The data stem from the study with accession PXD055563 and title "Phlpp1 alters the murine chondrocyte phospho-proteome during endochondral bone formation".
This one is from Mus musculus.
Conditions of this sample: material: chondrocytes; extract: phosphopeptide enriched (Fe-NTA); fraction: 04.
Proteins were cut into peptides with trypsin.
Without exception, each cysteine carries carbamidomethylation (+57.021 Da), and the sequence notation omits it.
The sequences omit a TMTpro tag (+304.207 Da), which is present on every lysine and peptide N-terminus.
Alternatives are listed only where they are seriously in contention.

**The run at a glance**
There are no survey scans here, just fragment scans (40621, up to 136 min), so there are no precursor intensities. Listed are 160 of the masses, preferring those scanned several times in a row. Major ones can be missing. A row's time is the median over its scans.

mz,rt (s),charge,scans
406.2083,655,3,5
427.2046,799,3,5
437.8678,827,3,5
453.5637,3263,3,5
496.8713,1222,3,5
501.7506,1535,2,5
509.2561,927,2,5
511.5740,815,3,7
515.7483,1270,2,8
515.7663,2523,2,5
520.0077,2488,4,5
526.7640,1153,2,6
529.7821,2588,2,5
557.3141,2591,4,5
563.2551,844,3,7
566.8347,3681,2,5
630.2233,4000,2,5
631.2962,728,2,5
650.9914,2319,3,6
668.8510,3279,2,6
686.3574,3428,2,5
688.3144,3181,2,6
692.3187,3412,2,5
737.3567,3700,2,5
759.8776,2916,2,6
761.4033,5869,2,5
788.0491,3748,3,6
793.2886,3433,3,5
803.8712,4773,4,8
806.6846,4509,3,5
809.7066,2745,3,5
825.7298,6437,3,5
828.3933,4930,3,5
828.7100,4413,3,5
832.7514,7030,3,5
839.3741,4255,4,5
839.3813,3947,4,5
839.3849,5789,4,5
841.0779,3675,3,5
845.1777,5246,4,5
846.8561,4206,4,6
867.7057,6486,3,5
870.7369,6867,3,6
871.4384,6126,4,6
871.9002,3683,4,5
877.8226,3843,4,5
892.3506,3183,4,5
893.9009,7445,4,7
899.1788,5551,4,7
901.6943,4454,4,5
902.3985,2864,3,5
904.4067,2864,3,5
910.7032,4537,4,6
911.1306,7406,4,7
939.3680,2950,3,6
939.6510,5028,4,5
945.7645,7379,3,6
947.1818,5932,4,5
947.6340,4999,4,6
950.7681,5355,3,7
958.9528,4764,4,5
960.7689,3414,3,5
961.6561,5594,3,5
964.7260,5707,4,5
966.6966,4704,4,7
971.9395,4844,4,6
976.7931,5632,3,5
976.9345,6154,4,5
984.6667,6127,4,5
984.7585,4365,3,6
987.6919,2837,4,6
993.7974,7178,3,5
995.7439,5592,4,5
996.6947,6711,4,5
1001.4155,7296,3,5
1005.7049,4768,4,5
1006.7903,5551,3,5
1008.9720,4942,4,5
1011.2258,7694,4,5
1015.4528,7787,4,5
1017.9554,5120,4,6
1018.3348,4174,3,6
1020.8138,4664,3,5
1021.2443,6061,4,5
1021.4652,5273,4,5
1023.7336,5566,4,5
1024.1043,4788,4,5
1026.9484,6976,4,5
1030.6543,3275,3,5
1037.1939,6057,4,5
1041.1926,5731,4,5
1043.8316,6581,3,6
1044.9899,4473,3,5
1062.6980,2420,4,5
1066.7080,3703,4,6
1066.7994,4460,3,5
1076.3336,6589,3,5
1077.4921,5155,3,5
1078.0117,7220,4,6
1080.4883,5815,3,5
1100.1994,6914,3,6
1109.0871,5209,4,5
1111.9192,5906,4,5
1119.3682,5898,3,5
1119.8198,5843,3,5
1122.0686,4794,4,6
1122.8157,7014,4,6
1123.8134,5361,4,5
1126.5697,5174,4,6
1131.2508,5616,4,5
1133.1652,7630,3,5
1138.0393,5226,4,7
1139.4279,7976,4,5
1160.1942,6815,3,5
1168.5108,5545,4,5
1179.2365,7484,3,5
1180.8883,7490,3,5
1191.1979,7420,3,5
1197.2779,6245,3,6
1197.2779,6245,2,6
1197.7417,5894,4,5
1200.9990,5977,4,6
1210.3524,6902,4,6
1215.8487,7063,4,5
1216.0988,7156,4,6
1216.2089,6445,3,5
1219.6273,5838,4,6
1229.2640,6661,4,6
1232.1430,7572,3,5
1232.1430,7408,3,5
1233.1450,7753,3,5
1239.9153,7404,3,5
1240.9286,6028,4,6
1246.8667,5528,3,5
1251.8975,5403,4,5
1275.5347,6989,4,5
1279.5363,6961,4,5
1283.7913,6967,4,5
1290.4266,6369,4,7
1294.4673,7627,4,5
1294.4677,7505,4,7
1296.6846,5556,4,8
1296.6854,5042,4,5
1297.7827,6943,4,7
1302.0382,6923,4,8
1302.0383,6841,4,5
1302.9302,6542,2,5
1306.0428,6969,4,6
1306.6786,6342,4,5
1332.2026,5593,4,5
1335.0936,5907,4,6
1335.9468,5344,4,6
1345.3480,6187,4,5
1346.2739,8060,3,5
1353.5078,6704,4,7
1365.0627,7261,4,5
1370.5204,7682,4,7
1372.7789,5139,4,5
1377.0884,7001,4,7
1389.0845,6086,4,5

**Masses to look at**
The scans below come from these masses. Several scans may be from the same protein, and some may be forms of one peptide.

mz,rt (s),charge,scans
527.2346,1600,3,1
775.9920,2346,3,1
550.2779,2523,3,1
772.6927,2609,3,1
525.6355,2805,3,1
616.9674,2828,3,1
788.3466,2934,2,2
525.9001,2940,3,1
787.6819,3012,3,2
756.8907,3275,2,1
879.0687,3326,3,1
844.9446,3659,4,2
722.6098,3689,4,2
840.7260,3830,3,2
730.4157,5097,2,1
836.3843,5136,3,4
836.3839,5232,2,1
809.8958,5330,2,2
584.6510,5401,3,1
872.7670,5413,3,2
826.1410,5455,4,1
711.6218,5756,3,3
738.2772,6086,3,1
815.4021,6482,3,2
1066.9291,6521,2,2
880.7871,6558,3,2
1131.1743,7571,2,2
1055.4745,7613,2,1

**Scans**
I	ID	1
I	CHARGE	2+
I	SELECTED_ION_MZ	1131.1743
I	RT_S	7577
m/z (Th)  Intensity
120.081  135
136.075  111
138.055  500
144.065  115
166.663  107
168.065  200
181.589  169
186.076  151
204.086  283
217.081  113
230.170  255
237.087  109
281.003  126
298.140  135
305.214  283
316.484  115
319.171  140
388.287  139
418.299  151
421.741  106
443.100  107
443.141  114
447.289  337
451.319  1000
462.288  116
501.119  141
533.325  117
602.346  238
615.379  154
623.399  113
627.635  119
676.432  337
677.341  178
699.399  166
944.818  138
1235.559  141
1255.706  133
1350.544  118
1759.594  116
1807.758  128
Rank 1: no peptide assigned

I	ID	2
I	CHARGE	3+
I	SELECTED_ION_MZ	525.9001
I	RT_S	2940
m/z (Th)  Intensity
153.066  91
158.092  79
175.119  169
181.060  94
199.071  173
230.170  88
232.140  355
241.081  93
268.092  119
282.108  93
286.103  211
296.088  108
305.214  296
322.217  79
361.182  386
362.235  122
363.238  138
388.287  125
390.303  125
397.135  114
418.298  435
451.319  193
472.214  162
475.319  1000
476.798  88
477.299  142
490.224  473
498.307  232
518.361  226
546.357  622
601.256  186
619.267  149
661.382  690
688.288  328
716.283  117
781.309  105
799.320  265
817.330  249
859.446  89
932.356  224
Rank 1: LGADES[Phospho]EEEGR
Reliability: 99%
Source protein: Nardilysin (Nrdc, Q8BHG1)
Fragment matches: y1-NH3 (158.09) | y1 (175.12) | y2 (232.14) | cleaved tag (305.21) | y3 (361.18) | a1 (390.30) | b1 (418.30) | y4-H2O (472.21) | b2 (475.32) | y4 (490.22) | a3 (518.36) | b3 (546.36) | y5-H2O (601.26) | y5 (619.27) | b4 (661.38) | y6-H3PO4 (688.29) | y7-H3PO4 (817.33) | b6-H3PO4 (859.45) | y8-H3PO4 (932.36)

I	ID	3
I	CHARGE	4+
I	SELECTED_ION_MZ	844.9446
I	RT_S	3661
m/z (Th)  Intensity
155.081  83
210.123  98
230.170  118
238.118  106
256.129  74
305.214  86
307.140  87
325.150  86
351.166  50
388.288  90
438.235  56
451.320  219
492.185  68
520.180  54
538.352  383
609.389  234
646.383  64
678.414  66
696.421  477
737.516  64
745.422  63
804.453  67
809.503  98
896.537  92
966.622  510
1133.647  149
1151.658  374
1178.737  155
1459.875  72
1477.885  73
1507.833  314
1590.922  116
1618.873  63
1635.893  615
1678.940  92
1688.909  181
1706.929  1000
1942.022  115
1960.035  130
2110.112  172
Rank 1: SAAKPNNSEQAPSS[Phospho]PAPGTSLSASK
Reliability: 75%
Could also be: SAAKPNNSEQAPS[Phospho]SPAPGTSLSASK (prob. 25%)
Too few site-determining ions to place the modification firmly.
Source protein: DNA ligase 3 (Lig3, P97386)
Fragment matches, taking the likeliest candidate: internal-PG (155.08) | internal-APS-H2O (238.12) | internal-APS (256.13) | cleaved tag (305.21) | y1 (451.32) | internal-PSS[Phospho]PA (520.18) | y2 (538.35) | y3 (609.39) | b7^2+ (646.38) | y4-H2O (678.41) | y4 (696.42) | b9-H2O^2+ (745.42) | y5 (809.50) | y6 (896.54) | b4 (966.62) | y9-H2O (1133.65) | y9 (1151.66) | b9 (1507.83) | b10-NH3 (1618.87) | b10 (1635.89) | a11 (1678.94) | b11-H2O (1688.91) | b11 (1706.93) | b14-H3PO4 (1960.04)

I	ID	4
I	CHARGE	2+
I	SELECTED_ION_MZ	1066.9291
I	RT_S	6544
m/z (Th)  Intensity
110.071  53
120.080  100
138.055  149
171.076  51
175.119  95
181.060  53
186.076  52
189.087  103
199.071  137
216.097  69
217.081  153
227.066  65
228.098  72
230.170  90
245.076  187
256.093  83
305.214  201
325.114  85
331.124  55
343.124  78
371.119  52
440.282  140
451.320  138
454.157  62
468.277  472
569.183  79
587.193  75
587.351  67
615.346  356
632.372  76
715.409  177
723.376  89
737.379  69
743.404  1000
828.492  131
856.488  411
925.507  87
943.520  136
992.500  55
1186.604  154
Rank 1: YFQISQDEDGS[Phospho]ESED
Reliability: 45%
Could also be: YFQISQDEDGSES[Phospho]ED (prob. 40%)
Too few site-determining ions to place the modification firmly.
Source protein: Ribosomal protein eL22-like 1 (Rpl22l1, Q9D7S7)
Fragment matches, taking the likeliest candidate: Imm-F (120.08) | internal-ES-CO (189.09) | internal-ES-H2O (199.07) | internal-SQ (216.10) | internal-ES (217.08) | y2-H2O (245.08) | cleaved tag (305.21) | internal-SQD (331.12) | a1 (440.28) | b1 (468.28) | a2 (587.35) | b2 (615.35) | a3 (715.41) | b3 (743.40) | a4 (828.49) | b4 (856.49) | b5-H2O (925.51) | b5 (943.52) | b7 (1186.60)

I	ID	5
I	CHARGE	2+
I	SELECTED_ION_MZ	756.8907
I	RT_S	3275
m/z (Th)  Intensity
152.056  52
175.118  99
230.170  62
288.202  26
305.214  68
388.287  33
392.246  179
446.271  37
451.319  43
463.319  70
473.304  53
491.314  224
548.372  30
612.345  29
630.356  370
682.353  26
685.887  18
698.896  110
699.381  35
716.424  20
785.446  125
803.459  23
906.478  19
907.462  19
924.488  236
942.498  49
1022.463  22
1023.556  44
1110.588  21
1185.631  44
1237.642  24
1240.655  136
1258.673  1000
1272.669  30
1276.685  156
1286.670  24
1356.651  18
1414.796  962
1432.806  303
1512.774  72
Rank 1: SVPQS[Phospho]PSGTLR
Reliability: 95%
Source protein: SUMO-interacting motif-containing protein 1 (Simc1, E9Q6E9)
Fragment matches: y1 (175.12) | y2 (288.20) | cleaved tag (305.21) | b1 (392.25) | y4 (446.27) | a2 (463.32) | b2-H2O (473.30) | b2 (491.31) | y6-H2O (612.35) | y6 (630.36) | y7-H3PO4 (699.38) | b4 (716.42) | b5-H3PO4 (785.45) | y9-H3PO4 (924.49) | y9 (1022.46) | y10-H3PO4 (1023.56) | p (1512.77)

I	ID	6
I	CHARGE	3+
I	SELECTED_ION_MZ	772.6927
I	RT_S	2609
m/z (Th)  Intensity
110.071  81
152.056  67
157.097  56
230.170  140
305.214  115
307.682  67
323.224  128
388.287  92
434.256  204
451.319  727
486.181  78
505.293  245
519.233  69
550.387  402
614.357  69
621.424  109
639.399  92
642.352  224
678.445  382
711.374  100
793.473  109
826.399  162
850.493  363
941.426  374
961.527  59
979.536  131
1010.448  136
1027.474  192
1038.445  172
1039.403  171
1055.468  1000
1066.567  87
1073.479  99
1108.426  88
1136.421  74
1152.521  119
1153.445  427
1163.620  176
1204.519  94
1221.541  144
Rank 1: EAHS[Phospho]DDNPSEGDGAVK
Reliability: 99%
Source protein: Rho guanine nucleotide exchange factor 12 (Arhgef12, Q8R4H2)
Fragment matches: Imm-H (110.07) | cleaved tag (305.21) | b1 (434.26) | y1 (451.32) | internal-PSEGD (486.18) | b2 (505.29) | y2 (550.39) | a3 (614.36) | y3 (621.42) | b3 (642.35) | y4 (678.45) | b4-H3PO4 (711.37) | y5 (793.47) | b5-H3PO4 (826.40) | y6 (850.49) | b6-H3PO4 (941.43) | y7-H2O (961.53) | y7 (979.54) | b6 (1039.40) | b7-H3PO4 (1055.47) | y8 (1066.57) | b7-NH3 (1136.42) | b8-H3PO4 (1152.52) | b7 (1153.45) | y9 (1163.62)

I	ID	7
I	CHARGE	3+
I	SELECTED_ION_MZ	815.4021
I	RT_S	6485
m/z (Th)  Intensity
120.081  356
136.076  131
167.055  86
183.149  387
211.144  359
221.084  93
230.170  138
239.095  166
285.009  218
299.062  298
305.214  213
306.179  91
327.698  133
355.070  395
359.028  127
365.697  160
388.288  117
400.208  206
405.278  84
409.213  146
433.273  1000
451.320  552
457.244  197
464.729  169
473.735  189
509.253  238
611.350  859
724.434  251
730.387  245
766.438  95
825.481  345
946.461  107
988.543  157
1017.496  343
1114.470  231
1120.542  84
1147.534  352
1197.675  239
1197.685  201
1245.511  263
Rank 1: QPS[Phospho]MSEAMPLYTLCK
Reliability: 85%
Could also be: QPSMS[Phospho]EAMPLYTLCK (prob. 10%)
Too few site-determining ions to place the modification firmly.
Source protein: RNA polymerase II subunit A C-terminal domain phosphatase (Ctdp1, Q7TSG2)
Fragment matches, taking the likeliest candidate: Imm-Y (136.08) | internal-PL-CO (183.15) | internal-PL (211.14) | cleaved tag (305.21) | y2^2+ (306.18) | a1 (405.28) | b1 (433.27) | y1 (451.32) | y2 (611.35) | y3 (724.43) | b4-H3PO4 (730.39) | y4 (825.48) | b6-H3PO4 (946.46) | y5 (988.54) | b7-H3PO4 (1017.50)

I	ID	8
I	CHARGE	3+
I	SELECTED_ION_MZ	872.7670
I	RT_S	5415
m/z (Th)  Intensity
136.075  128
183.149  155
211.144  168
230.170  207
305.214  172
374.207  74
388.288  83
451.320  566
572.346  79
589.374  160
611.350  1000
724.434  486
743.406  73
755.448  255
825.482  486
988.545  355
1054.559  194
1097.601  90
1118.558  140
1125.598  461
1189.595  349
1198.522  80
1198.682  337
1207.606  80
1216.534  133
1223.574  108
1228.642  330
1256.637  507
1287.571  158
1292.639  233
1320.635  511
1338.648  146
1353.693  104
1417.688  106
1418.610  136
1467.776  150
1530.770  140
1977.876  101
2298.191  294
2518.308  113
Compared with scan 7, the neutral mass is about 172.09 Da heavier. The peaks in common include that scan's y1, y2, y3, y4 and y5.
Rank 1: RQPS[Phospho]M[Oxidation]SEAMPLYTLCK
Reliability: 90%
Could also be: RQPSM[Oxidation]S[Phospho]EAMPLYTLCK (prob. 10%)
Too few site-determining ions to place the modification firmly.
Source protein: RNA polymerase II subunit A C-terminal domain phosphatase (Ctdp1, Q7TSG2)
Fragment matches, taking the likeliest candidate: Imm-Y (136.08) | internal-PL-CO (183.15) | internal-PL (211.14) | cleaved tag (305.21) | internal-PLY (374.21) | y1 (451.32) | b2-NH3 (572.35) | b2 (589.37) | y2 (611.35) | y3 (724.43) | b4-H3PO4 (755.45) | y4 (825.48) | y5 (988.55) | b7-H3PO4 (1118.56) | b8-H3PO4 (1189.60) | b7-H2O (1198.52) | y7 (1198.68) | b7 (1216.53) | b8-CH4SO (1223.57) | b8 (1287.57) | b9-H3PO4 (1320.64) | b10-H3PO4 (1417.69) | b9 (1418.61) | b11-H3PO4 (1530.77)

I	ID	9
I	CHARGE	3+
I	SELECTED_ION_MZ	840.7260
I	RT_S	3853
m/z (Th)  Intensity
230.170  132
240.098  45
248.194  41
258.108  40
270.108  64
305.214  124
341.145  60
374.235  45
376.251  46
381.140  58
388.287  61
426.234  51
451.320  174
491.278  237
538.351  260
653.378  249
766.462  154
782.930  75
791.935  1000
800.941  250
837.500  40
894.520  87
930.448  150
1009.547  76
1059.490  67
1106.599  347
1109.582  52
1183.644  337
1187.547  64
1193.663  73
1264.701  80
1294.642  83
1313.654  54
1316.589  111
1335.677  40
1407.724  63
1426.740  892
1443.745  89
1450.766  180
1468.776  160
Rank 1: ADT[Phospho]PSGDEQEPN[Deamidated]GALDSK
Reliability: 90%
Source protein: SRSF protein kinase 1 (Srpk1, O70551)
Fragment matches: internal-PN[Deamidated]G (270.11) | cleaved tag (305.21) | internal-PN[Deamidated]GA (341.15) | b1 (376.25) | y1 (451.32) | b2 (491.28) | y2 (538.35) | y3 (653.38) | y4 (766.46) | y5 (837.50) | y6 (894.52) | b7-H3PO4 (930.45) | y7 (1009.55) | b8-H3PO4 (1059.49) | y8 (1106.60) | b9-H3PO4 (1187.55) | b10-H3PO4 (1316.59)

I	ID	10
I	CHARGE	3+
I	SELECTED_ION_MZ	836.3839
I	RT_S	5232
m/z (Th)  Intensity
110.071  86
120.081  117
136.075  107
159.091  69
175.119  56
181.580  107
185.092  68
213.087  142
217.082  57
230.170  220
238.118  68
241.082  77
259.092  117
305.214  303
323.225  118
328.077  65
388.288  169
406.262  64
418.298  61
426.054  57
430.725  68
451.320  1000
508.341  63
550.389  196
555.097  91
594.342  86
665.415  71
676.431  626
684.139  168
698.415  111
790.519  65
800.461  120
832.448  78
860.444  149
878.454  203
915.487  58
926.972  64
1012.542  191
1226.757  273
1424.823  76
Rank 1: TTSTS[Phospho]NPSS[Phospho]PAPDWYK
Reliability: 35%
Could also be: TTST[Phospho]SNPSS[Phospho]PAPDWYK (prob. 30%); TTSTS[Phospho]NPS[Phospho]SPAPDWYK (prob. 10%); TTST[Phospho]SNPS[Phospho]SPAPDWYK (prob. 10%)
Too few site-determining ions to place the modification firmly.
Source protein: Transcriptional regulator ATRX (Atrx, Q61687), if the peptide is right
Fragment matches, taking the likeliest candidate: Imm-Y (136.08) | Imm-W (159.09) | cleaved tag (305.21) | b1 (406.26) | y1 (451.32) | b3 (594.34) | y3 (800.46) | b6-H3PO4 (878.45) | y4 (915.49) | y5 (1012.54)

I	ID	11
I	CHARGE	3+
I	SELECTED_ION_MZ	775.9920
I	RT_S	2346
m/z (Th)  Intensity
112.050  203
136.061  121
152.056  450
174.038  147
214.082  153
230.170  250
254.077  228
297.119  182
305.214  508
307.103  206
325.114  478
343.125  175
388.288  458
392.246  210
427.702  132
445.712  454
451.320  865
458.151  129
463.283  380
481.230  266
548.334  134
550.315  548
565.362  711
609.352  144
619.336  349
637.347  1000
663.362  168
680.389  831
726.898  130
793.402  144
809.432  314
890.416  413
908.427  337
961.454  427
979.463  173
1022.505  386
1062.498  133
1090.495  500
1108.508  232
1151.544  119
Rank 1: SASSSS[Phospho]DAEGS[Phospho]SEDNK
Reliability: 30%
Could also be: SASSSS[Phospho]DAEGSS[Phospho]EDNK (prob. 25%); SASSS[Phospho]SDAEGS[Phospho]SEDNK (prob. 20%); SASSS[Phospho]SDAEGSS[Phospho]EDNK (prob. 20%)
Too few site-determining ions to place the modification firmly.
Source protein: Transcriptional regulator ATRX (Atrx, Q61687)
Fragment matches, taking the likeliest candidate: cleaved tag (305.21) | b1 (392.25) | y1 (451.32) | b2 (463.28) | y2-NH3 (548.33) | b3 (550.32) | y2 (565.36) | a4 (609.35) | b4-H2O (619.34) | b4 (637.35) | y3-NH3 (663.36) | y3 (680.39) | b6-H3PO4 (793.40) | y4 (809.43) | b7-H3PO4 (908.43) | b8-H3PO4 (979.46) | y7-H3PO4 (1022.51) | b9-H3PO4 (1108.51) | y8-H3PO4 (1151.54)

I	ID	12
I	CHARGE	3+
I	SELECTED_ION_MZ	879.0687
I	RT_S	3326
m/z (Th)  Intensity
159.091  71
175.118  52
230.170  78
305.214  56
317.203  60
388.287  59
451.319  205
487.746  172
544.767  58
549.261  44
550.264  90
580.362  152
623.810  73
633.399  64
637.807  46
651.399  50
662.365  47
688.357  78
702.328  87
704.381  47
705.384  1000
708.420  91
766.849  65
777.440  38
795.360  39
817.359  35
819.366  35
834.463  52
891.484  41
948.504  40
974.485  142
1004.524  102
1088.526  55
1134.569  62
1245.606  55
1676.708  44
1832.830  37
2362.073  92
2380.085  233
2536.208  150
Rank 1: REDPGDNWEEGGGGS[Phospho]GAEK
Reliability: 99%
Source protein: Protein CDV3 (Cdv3, Q4VAA2)
Fragment matches: Imm-W (159.09) | cleaved tag (305.21) | y1 (451.32) | b6^2+ (487.75) | b7^2+ (544.77) | y2 (580.36) | b8^2+ (637.81) | y3 (651.40) | b3-NH3 (688.36) | b9^2+ (702.33) | b3 (705.38) | y4 (708.42) | b10^2+ (766.85) | y5-H3PO4 (777.44) | b11^2+ (795.36) | y6-H3PO4 (834.46) | y7-H3PO4 (891.48) | y8-H3PO4 (948.50) | b6 (974.49) | b7 (1088.53) | y10-H3PO4 (1134.57) | y16-H3PO4 (1832.83)

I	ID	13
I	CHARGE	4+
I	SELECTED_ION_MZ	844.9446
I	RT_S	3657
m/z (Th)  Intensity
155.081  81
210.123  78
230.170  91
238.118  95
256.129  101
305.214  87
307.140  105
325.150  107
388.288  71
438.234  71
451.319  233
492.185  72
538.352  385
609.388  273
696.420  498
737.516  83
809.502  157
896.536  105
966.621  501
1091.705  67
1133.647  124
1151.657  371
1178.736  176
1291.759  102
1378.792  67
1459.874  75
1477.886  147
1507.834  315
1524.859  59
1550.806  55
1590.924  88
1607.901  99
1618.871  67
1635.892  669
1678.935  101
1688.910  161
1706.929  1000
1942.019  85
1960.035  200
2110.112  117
Rank 1: SAAKPNNSEQAPSS[Phospho]PAPGTSLSASK
Reliability: 75%
Could also be: SAAKPNNSEQAPS[Phospho]SPAPGTSLSASK (prob. 25%)
Too few site-determining ions to place the modification firmly.
Source protein: DNA ligase 3 (Lig3, P97386)
Fragment matches, taking the likeliest candidate: internal-PG (155.08) | internal-APS-H2O (238.12) | internal-APS (256.13) | cleaved tag (305.21) | y1 (451.32) | y2 (538.35) | y3 (609.39) | y4 (696.42) | y5 (809.50) | y6 (896.54) | b4 (966.62) | y9-H2O (1133.65) | y9 (1151.66) | b7 (1291.76) | b8 (1378.79) | b9 (1507.83) | a10 (1607.90) | b10-NH3 (1618.87) | b10 (1635.89) | a11 (1678.94) | b11-H2O (1688.91) | b11 (1706.93) | b14-H3PO4 (1960.04)

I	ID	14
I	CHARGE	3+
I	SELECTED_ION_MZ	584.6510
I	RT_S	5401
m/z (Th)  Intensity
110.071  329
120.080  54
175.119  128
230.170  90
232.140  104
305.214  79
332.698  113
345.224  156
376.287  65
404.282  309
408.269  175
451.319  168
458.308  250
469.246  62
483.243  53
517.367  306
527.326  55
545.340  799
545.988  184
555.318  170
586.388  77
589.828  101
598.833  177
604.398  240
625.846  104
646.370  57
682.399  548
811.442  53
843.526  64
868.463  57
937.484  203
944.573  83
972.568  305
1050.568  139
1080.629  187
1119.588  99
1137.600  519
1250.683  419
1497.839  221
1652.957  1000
Rank 1: VISLS[Phospho]GEHSIIGR
Reliability: 99%
Source protein: Superoxide dismutase [Cu-Zn] (Sod1, P08228)
Fragment matches: Imm-H (110.07) | y1 (175.12) | y2 (232.14) | cleaved tag (305.21) | y6-H2O^2+ (332.70) | y3 (345.22) | a1 (376.29) | b1 (404.28) | y4 (458.31) | y9-H3PO4^2+ (469.25) | b2 (517.37) | y5-H2O (527.33) | y5 (545.34) | b8-H3PO4^2+ (555.32) | b3-H2O (586.39) | b9-H3PO4^2+ (598.83) | b3 (604.40) | y12-H3PO4^2+ (625.85) | y6 (682.40) | y7 (811.44) | b6-H3PO4 (843.53) | y8 (868.46) | y9-H3PO4 (937.48) | b7-H3PO4 (972.57) | y10-H3PO4 (1050.57) | y11-H3PO4 (1137.60) | y12-H3PO4 (1250.68)

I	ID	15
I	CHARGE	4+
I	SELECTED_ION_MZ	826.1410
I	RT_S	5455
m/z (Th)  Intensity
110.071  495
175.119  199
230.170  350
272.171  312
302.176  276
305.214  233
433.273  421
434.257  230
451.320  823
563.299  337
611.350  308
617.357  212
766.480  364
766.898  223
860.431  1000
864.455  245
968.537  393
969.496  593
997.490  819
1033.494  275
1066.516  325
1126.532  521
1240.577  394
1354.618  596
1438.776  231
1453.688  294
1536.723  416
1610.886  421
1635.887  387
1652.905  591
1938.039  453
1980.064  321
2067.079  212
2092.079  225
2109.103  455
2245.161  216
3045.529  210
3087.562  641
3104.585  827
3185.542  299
Rank 1: EEIS[Phospho]DHENNVTILLEDSDLRRS[Phospho]PR
Reliability: 99%
Source protein: Transcriptional regulator ATRX (Atrx, Q61687)
Fragment matches: Imm-H (110.07) | y1 (175.12) | y2 (272.17) | cleaved tag (305.21) | b1 (434.26) | b2 (563.30) | y6-H3PO4 (766.48) | b5-H3PO4 (860.43) | y6 (864.46) | y8-H3PO4 (968.54) | b6-H3PO4 (997.49) | y8 (1066.52) | b7-H3PO4 (1126.53) | b8-H3PO4 (1240.58) | b9-H3PO4 (1354.62) | y12-H3PO4 (1438.78) | b10-H3PO4 (1453.69) | y14-H3PO4 (1652.91) | y17-H3PO4 (1980.06) | y18-H3PO4 (2109.10)

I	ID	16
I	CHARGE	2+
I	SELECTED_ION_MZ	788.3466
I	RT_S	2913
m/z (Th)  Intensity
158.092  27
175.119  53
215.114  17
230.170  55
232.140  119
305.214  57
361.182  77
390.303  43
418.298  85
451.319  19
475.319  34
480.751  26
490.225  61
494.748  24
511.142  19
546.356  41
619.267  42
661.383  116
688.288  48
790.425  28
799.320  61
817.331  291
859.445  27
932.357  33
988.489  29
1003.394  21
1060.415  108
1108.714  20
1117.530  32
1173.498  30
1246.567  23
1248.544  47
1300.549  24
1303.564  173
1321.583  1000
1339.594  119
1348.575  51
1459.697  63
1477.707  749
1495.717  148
The same neutral mass as scan 2, in a different charge state and at about the same time. Shared peaks include that scan's b2, b3, b4, y1, y2, y3, y4 and y5.
Rank 1: LGADES[Phospho]EEEGR
Reliability: 99%
Source protein: Nardilysin (Nrdc, Q8BHG1)
Fragment matches: y1-NH3 (158.09) | y1 (175.12) | y2-NH3 (215.11) | y2 (232.14) | cleaved tag (305.21) | y3 (361.18) | a1 (390.30) | b1 (418.30) | b2 (475.32) | y4 (490.23) | b3 (546.36) | y5 (619.27) | b4 (661.38) | y6-H3PO4 (688.29) | b5 (790.43) | y7-H3PO4 (817.33) | b6-H3PO4 (859.45) | y8-H3PO4 (932.36) | b7-H3PO4 (988.49) | y9-H3PO4 (1003.39) | y10-H3PO4 (1060.42) | b8-H3PO4 (1117.53) | b9-H3PO4 (1246.57)

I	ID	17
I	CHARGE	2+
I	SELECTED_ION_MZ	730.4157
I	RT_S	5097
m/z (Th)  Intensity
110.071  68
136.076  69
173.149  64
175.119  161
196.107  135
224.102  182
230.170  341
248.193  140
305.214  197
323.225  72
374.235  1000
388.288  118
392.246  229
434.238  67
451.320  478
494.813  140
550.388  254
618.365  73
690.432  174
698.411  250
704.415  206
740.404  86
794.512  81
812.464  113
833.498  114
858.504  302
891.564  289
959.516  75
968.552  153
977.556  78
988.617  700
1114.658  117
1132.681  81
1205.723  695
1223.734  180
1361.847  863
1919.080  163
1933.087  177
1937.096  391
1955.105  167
Rank 1: S[Phospho]PPLMVK
Reliability: 90%
Source protein: Rho GTPase-activating protein 24 (Arhgap24, Q8C4V1)
Fragment matches: cleaved tag (305.21) | y1 (451.32) | y6^2+ (494.81) | y2 (550.39) | y4 (794.51) | b5-H3PO4 (812.46) | y5 (891.56) | y6 (988.62)

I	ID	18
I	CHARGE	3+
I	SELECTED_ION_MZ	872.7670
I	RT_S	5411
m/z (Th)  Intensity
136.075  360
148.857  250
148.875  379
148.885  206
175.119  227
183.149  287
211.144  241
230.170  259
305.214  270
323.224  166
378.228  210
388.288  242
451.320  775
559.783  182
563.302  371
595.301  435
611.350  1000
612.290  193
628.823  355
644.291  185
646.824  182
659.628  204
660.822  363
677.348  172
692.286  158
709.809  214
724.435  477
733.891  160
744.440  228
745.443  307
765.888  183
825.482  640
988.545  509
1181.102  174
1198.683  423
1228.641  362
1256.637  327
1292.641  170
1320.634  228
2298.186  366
The same precursor as scan 8 and at about the same time. Shared peaks include that scan's y1, y2, y3, y4, y5 and y7.
Rank 1: RQPS[Phospho]M[Oxidation]SEAMPLYTLCK
Reliability: 90%
Could also be: RQPSM[Oxidation]S[Phospho]EAMPLYTLCK (prob. 5%)
Too few site-determining ions to place the modification firmly.
Source protein: RNA polymerase II subunit A C-terminal domain phosphatase (Ctdp1, Q7TSG2)
Fragment matches, taking the likeliest candidate: Imm-Y (136.08) | internal-PL-CO (183.15) | internal-PL (211.14) | cleaved tag (305.21) | b4-H3PO4^2+ (378.23) | y1 (451.32) | b7-H3PO4^2+ (559.78) | b8-H3PO4^2+ (595.30) | y2 (611.35) | b8^2+ (644.29) | b9-H3PO4^2+ (660.82) | b9^2+ (709.81) | y3 (724.44) | b11-H3PO4^2+ (765.89) | y4 (825.48) | y5 (988.55) | y7 (1198.68) | b9-H3PO4 (1320.63)

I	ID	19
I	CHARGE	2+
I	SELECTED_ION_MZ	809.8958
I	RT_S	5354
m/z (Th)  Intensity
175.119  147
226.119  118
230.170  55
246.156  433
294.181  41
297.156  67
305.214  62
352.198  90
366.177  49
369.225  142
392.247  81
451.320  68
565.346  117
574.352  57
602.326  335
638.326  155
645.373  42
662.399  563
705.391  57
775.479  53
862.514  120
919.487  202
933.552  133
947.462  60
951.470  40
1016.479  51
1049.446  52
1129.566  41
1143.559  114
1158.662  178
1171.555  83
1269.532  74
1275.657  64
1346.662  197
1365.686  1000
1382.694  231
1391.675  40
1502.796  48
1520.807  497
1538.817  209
Rank 1: SLS[Phospho]MVDLQDAR
Reliability: 99%
Source protein: Disabled homolog 2-interacting protein (Dab2ip, Q3UHC7)
Fragment matches: y1 (175.12) | y2 (246.16) | cleaved tag (305.21) | b1 (392.25) | b3-H3PO4 (574.35) | y5 (602.33) | b4-H3PO4 (705.39) | b6-H3PO4 (919.49) | y8 (947.46) | y9-H3PO4 (1016.48) | y10-H3PO4 (1129.57) | b9-H3PO4 (1275.66)

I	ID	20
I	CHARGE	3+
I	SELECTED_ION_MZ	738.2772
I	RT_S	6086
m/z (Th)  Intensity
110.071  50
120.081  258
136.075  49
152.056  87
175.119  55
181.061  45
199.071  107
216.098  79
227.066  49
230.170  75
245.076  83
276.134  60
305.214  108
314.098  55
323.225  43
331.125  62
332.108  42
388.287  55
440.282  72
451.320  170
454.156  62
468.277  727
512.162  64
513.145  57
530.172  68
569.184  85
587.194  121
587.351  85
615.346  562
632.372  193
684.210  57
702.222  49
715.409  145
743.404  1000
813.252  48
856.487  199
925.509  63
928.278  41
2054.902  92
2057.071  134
Rank 1: YFQIS[Phospho]QDEDGSES[Phospho]ED
Reliability: 50%
Could also be: YFQIS[Phospho]QDEDGS[Phospho]ESED (prob. 25%); YFQISQDEDGS[Phospho]ES[Phospho]ED (prob. 20%)
Too few site-determining ions to place the modification firmly.
Source protein: Ribosomal protein eL22-like 1 (Rpl22l1, Q9D7S7)
Fragment matches, taking the likeliest candidate: Imm-F (120.08) | Imm-Y (136.08) | y2-H2O (245.08) | internal-FQ (276.13) | cleaved tag (305.21) | y3-H3PO4 (332.11) | a1 (440.28) | b1 (468.28) | a2 (587.35) | b2 (615.35) | a3 (715.41) | b3 (743.40) | b4 (856.49) | b5-H3PO4 (925.51)

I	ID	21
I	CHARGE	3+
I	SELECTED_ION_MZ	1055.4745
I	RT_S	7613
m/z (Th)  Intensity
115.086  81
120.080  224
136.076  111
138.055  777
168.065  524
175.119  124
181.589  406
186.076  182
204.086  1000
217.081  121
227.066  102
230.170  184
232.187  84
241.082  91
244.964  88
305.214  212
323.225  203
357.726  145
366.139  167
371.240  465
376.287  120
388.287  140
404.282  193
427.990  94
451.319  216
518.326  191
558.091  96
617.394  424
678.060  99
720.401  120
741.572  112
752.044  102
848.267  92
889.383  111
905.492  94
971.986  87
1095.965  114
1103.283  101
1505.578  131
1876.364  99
Rank 1: no peptide assigned

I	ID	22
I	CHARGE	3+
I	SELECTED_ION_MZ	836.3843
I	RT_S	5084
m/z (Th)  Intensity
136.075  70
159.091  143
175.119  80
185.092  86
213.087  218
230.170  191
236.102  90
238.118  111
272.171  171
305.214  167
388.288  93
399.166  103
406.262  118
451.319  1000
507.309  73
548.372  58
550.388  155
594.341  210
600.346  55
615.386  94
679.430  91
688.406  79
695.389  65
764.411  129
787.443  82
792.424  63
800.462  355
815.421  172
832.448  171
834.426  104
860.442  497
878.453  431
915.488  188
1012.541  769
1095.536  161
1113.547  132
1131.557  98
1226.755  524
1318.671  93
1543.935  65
Rank 1: TTSTS[Phospho]NPSS[Phospho]PAPDWYK
Reliability: 75%
Could also be: TTSTS[Phospho]NPS[Phospho]SPAPDWYK (prob. 15%)
Too few site-determining ions to place the modification firmly.
Source protein: Transcriptional regulator ATRX (Atrx, Q61687)
Fragment matches, taking the likeliest candidate: Imm-Y (136.08) | Imm-W (159.09) | internal-PS (185.09) | internal-PD (213.09) | cleaved tag (305.21) | internal-PDW (399.17) | b1 (406.26) | y1 (451.32) | b2 (507.31) | b3 (594.34) | b4 (695.39) | b5-H3PO4 (764.41) | y3 (800.46) | b6-H3PO4 (878.45) | y4 (915.49) | y5 (1012.54)

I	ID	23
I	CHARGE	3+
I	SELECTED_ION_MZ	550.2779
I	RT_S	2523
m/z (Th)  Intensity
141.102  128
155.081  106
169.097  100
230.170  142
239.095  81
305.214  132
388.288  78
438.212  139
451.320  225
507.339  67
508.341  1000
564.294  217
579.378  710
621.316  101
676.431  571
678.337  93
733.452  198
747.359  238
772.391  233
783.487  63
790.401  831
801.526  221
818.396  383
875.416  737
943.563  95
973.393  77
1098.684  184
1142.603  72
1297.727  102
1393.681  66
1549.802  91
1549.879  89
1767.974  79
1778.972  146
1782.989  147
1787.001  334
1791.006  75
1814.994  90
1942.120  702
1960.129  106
Rank 1: SGDGGS[Phospho]AGPAGK
Reliability: 99%
Source protein: Protein CDV3 (Cdv3, Q4VAA2)
Fragment matches: internal-PA-CO (141.10) | internal-GP (155.08) | internal-PA (169.10) | cleaved tag (305.21) | y1 (451.32) | y2 (508.34) | b3 (564.29) | y3 (579.38) | b4 (621.32) | y4 (676.43) | b5 (678.34) | y5 (733.45) | b6-H3PO4 (747.36) | b7-H3PO4 (818.40) | b8-H3PO4 (875.42) | b8 (973.39)

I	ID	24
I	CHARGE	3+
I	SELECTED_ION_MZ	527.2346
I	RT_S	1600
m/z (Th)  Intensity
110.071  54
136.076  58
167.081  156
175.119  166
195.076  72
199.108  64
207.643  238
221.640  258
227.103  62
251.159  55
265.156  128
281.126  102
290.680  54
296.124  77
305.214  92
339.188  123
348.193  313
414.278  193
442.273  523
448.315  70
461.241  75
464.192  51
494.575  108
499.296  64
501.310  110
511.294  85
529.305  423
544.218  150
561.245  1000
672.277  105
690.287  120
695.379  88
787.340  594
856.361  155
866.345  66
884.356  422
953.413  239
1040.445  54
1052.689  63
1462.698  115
Rank 1: HSPS[Phospho]PEPCER
Reliability: 99%
Source protein: Deubiquitinase MYSM1 (Mysm1, Q69Z66)
Fragment matches: Imm-H (110.07) | y1 (175.12) | internal-PE-CO (199.11) | b1^2+ (221.64) | internal-PE (227.10) | b2^2+ (265.16) | y4^2+ (281.13) | cleaved tag (305.21) | b4-H3PO4^2+ (348.19) | a1 (414.28) | b1 (442.27) | b6-H3PO4^2+ (461.24) | y3 (464.19) | p-H3PO4^3+ (494.58) | a2 (501.31) | b2-H2O (511.29) | b2 (529.31) | y4-NH3 (544.22) | y4 (561.25) | y5-H2O (672.28) | y5 (690.29) | b4-H3PO4 (695.38) | y6 (787.34) | y7-H3PO4 (856.36) | y8-H3PO4 (953.41) | y9-H3PO4 (1040.45)

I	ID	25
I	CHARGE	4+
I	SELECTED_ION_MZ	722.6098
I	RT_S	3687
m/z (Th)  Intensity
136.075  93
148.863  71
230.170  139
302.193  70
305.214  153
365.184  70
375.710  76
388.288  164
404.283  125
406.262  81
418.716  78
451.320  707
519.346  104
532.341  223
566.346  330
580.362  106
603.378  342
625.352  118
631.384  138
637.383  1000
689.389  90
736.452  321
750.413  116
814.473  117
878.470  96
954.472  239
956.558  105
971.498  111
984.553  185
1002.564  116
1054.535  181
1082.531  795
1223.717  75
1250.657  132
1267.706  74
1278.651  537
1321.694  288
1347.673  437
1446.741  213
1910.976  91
Rank 1: VQAM[Oxidation]QIS[Phospho]EKEDDDNEK
Reliability: 90%
Source protein: Protein CDV3 (Cdv3, Q4VAA2)
Fragment matches: cleaved tag (305.21) | b1 (404.28) | y1 (451.32) | b2 (532.34) | y2 (580.36) | b3 (603.38) | b4 (750.41) | b5-CH4SO (814.47) | b5 (878.47)

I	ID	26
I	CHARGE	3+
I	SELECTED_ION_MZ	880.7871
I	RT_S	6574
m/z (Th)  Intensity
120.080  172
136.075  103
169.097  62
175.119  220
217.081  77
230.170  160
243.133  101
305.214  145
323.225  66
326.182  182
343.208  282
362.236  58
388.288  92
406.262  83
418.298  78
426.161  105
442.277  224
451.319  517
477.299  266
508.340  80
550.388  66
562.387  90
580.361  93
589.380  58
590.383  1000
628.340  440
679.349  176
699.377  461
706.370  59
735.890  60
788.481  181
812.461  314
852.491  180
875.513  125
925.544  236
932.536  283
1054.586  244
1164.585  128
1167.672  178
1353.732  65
Rank 1: TALPTSGS[Phospho]STGELELLAGEVPAR
Reliability: 45%
Could also be: TALPTSGSS[Phospho]TGELELLAGEVPAR (prob. 40%); TALPTSGSST[Phospho]GELELLAGEVPAR (prob. 15%)
Too few site-determining ions to place the modification firmly.
Source protein: Epsin-1 (Epn1, Q80VP1)
Fragment matches, taking the likeliest candidate: internal-PA (169.10) | y1 (175.12) | internal-EL (243.13) | cleaved tag (305.21) | y3-NH3 (326.18) | y3 (343.21) | b1 (406.26) | y4 (442.28) | b2 (477.30) | a3 (562.39) | b3 (590.38) | y6 (628.34) | y7 (699.38) | b5 (788.48) | y8 (812.46) | b6 (875.51) | y9 (925.54) | b7 (932.54) | y10 (1054.59) | y11 (1167.67) | y13 (1353.73)

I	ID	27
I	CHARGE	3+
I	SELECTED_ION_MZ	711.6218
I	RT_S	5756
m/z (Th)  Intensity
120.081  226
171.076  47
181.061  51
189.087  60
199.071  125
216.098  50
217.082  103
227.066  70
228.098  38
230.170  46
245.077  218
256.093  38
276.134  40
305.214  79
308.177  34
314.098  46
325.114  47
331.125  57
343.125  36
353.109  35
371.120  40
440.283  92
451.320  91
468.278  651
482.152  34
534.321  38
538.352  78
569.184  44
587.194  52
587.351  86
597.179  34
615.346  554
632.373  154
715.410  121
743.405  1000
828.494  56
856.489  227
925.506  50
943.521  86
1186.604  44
Rank 1: YFQISQDEDGS[Phospho]ESED
Reliability: 45%
Could also be: YFQISQDEDGSES[Phospho]ED (prob. 45%)
Too few site-determining ions to place the modification firmly.
Source protein: Ribosomal protein eL22-like 1 (Rpl22l1, Q9D7S7)
Fragment matches, taking the likeliest candidate: Imm-F (120.08) | internal-ES-CO (189.09) | internal-ES-H2O (199.07) | internal-SQ (216.10) | internal-ES (217.08) | y2-H2O (245.08) | internal-FQ (276.13) | cleaved tag (305.21) | internal-SQD (331.13) | a1 (440.28) | b1 (468.28) | a2 (587.35) | b2 (615.35) | a3 (715.41) | b3 (743.41) | a4 (828.49) | b4 (856.49) | b5-H2O (925.51) | b5 (943.52) | b7 (1186.60)

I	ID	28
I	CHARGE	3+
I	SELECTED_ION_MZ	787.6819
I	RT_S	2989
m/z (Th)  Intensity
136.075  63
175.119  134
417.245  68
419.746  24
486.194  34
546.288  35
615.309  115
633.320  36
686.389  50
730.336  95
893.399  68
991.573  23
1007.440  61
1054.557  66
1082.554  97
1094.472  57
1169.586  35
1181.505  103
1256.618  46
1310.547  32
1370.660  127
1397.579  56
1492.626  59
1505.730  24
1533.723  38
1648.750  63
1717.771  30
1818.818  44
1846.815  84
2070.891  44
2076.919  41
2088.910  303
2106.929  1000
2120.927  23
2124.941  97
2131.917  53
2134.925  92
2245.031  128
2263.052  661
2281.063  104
Rank 1: RQNYSESSNYDS[Phospho]ELER
Reliability: 99%
Source protein: Transcriptional regulator ATRX (Atrx, Q61687)
Fragment matches: Imm-Y (136.08) | y1 (175.12) | y3 (417.25) | y4 (546.29) | y5-H3PO4 (615.31) | b3-NH3 (686.39) | y6-H3PO4 (730.34) | y7-H3PO4 (893.40) | y8-H3PO4 (1007.44) | a6 (1054.56) | b6 (1082.55) | y9-H3PO4 (1094.47) | b7 (1169.59) | y10-H3PO4 (1181.51) | b8 (1256.62) | y11-H3PO4 (1310.55) | b9 (1370.66) | y12-H3PO4 (1397.58) | a10 (1505.73) | b10 (1533.72) | b11 (1648.75) | b12-H3PO4 (1717.77) | b13-H3PO4 (1846.82)

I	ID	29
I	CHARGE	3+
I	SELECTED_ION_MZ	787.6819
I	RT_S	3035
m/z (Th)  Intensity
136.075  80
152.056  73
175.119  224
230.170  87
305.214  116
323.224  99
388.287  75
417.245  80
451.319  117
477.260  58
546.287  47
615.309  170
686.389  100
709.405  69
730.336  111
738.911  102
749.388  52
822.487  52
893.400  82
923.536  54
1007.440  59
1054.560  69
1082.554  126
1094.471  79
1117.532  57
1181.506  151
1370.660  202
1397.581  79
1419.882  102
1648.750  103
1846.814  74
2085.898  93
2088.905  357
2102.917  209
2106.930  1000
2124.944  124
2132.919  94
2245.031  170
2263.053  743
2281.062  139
The same precursor as scan 28. The peaks in common include that scan's b6, b9, b11, y1, y3 and y4.
Rank 1: RQNYSESSNYDS[Phospho]ELER
Reliability: 99%
Source protein: Transcriptional regulator ATRX (Atrx, Q61687)
Fragment matches: Imm-Y (136.08) | y1 (175.12) | cleaved tag (305.21) | y3 (417.25) | b5^2+ (477.26) | y4 (546.29) | y5-H3PO4 (615.31) | b3-NH3 (686.39) | y6-H3PO4 (730.34) | y7-H3PO4 (893.40) | y8-H3PO4 (1007.44) | a6 (1054.56) | b6 (1082.55) | y9-H3PO4 (1094.47) | y10-H3PO4 (1181.51) | b9 (1370.66) | y12-H3PO4 (1397.58) | b11 (1648.75) | b13-H3PO4 (1846.81)

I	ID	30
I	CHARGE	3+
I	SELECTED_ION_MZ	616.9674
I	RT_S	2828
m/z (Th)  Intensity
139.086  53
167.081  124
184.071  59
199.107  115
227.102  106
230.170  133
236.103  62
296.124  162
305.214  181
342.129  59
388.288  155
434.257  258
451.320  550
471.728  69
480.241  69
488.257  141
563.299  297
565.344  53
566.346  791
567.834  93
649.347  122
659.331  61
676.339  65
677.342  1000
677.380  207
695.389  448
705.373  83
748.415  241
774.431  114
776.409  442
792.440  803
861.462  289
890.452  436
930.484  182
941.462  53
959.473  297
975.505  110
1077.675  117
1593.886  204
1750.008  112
Rank 1: EENVNS[Phospho]PEDK
Reliability: 99%
Source protein: Transcriptional regulator ATRX (Atrx, Q61687)
Fragment matches: internal-PE-CO (199.11) | internal-PE (227.10) | cleaved tag (305.21) | internal-PED (342.13) | b1 (434.26) | y1 (451.32) | y6-H3PO4^2+ (488.26) | b2 (563.30) | y2 (566.35) | a3 (649.35) | b3-H2O (659.33) | b3 (677.34) | y3-H2O (677.38) | y3 (695.39) | a4 (748.42) | y4-H2O (774.43) | b4 (776.41) | y4 (792.44) | y5-H3PO4 (861.46) | b5 (890.45) | b6-H3PO4 (959.47) | y6-H3PO4 (975.51)

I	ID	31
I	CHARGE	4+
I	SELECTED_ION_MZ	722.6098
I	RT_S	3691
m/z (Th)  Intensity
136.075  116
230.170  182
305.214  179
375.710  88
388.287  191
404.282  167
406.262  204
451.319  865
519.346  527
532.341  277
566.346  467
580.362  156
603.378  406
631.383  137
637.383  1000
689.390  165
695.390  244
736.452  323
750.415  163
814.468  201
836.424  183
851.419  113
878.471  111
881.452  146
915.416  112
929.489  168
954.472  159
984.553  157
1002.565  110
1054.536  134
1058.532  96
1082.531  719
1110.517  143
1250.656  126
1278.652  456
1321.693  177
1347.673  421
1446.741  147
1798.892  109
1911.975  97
The same precursor as scan 25 and at about the same time. Shared peaks include that scan's b1, b2, b3, b4, b5, y1 and y2.
Rank 1: VQAM[Oxidation]QIS[Phospho]EKEDDDNEK
Reliability: 98%
Source protein: Protein CDV3 (Cdv3, Q4VAA2)
Fragment matches: cleaved tag (305.21) | b1 (404.28) | y1 (451.32) | b2 (532.34) | y2 (580.36) | b3 (603.38) | b4 (750.42) | b5-CH4SO (814.47) | b5 (878.47) | y10-H3PO4 (1798.89) | y11-H3PO4 (1911.98)

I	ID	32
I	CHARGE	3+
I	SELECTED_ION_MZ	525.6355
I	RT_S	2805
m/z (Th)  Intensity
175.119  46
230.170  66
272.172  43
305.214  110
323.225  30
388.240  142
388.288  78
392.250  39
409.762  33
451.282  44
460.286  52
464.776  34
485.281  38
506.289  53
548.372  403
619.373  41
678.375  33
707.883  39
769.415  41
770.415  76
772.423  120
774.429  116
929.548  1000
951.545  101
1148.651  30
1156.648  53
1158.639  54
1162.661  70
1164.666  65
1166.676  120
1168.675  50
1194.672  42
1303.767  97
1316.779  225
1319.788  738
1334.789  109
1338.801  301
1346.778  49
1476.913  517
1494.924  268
Rank 1: NSLRAT[Phospho]PK
Reliability: 99%
Source protein: Transcriptional regulator ATRX (Atrx, Q61687)
Fragment matches: cleaved tag (305.21) | b4^2+ (388.24) | b2 (506.29) | y2 (548.37) | b3 (619.37) | b6-H3PO4 (929.55) | y7 (1156.65)

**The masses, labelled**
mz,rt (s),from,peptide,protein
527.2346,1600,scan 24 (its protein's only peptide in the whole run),HSPS[Phospho]PEPCER,Mysm1 (rests on one peptide)
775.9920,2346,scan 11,SASSSS[Phospho]DAEGS[Phospho]SEDNK (site uncertain),Atrx
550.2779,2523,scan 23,SGDGGS[Phospho]AGPAGK,Cdv3
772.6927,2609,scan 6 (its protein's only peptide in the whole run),EAHS[Phospho]DDNPSEGDGAVK,Arhgef12 (rests on one peptide)
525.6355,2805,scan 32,NSLRAT[Phospho]PK,Atrx
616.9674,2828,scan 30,EENVNS[Phospho]PEDK,Atrx
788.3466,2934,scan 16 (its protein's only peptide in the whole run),LGADES[Phospho]EEEGR,Nrdc (rests on one peptide)
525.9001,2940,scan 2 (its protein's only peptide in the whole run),LGADES[Phospho]EEEGR,Nrdc (rests on one peptide)
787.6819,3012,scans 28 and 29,RQNYSESSNYDS[Phospho]ELER,Atrx
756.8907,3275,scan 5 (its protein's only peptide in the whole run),SVPQS[Phospho]PSGTLR,Simc1 (rests on one peptide)
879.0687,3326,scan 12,REDPGDNWEEGGGGS[Phospho]GAEK,Cdv3
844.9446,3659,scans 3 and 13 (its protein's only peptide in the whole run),SAAKPNNSEQAPSS[Phospho]PAPGTSLSASK (site uncertain),Lig3 (rests on one peptide)
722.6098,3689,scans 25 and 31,VQAM[Oxidation]QIS[Phospho]EKEDDDNEK,Cdv3
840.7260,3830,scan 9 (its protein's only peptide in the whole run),ADT[Phospho]PSGDEQEPN[Deamidated]GALDSK,Srpk1 (rests on one peptide)
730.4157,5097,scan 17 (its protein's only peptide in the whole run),S[Phospho]PPLMVK,Arhgap24 (rests on one peptide)
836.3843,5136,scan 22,TTSTS[Phospho]NPSS[Phospho]PAPDWYK (site uncertain),Atrx
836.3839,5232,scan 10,TTSTS[Phospho]NPSS[Phospho]PAPDWYK (only a guess),"Atrx, if the peptide is right"
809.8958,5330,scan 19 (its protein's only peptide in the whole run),SLS[Phospho]MVDLQDAR,Dab2ip (rests on one peptide)
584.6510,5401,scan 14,VISLS[Phospho]GEHSIIGR,Sod1
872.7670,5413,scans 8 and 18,RQPS[Phospho]M[Oxidation]SEAMPLYTLCK (site uncertain),Ctdp1
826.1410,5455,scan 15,EEIS[Phospho]DHENNVTILLEDSDLRRS[Phospho]PR,Atrx
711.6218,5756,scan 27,YFQISQDEDGS[Phospho]ESED (site uncertain),Rpl22l1
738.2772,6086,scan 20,YFQIS[Phospho]QDEDGSES[Phospho]ED (site uncertain),Rpl22l1
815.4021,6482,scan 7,QPS[Phospho]MSEAMPLYTLCK (site uncertain),Ctdp1
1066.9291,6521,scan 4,YFQISQDEDGS[Phospho]ESED (site uncertain),Rpl22l1
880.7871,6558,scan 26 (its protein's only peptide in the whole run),TALPTSGS[Phospho]STGELELLAGEVPAR (site uncertain),Epn1 (rests on one peptide)
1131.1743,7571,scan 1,unknown,-
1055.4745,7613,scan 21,unknown,-

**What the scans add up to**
- Scans 7, 8 and 18: 2 peptides of RNA polymerase II subunit A C-terminal domain phosphatase (Ctdp1, Q7TSG2). These scans cover residues 827-842 of its 960 residues.
- Scans 11, 15, 22, 28, 29, 30 and 32: 6 peptides of Transcriptional regulator ATRX (Atrx, Q61687). These scans cover residues 623-646, 790-805, 907-916, 1130-1145, 1167-1174 and 1971-1986 of its 2476 residues. Scan 10 may belong here too.
- Scans 12, 23, 25 and 31: 3 peptides of Protein CDV3 (Cdv3, Q4VAA2). These scans cover residues 90-101 and 125-159 of its 281 residues.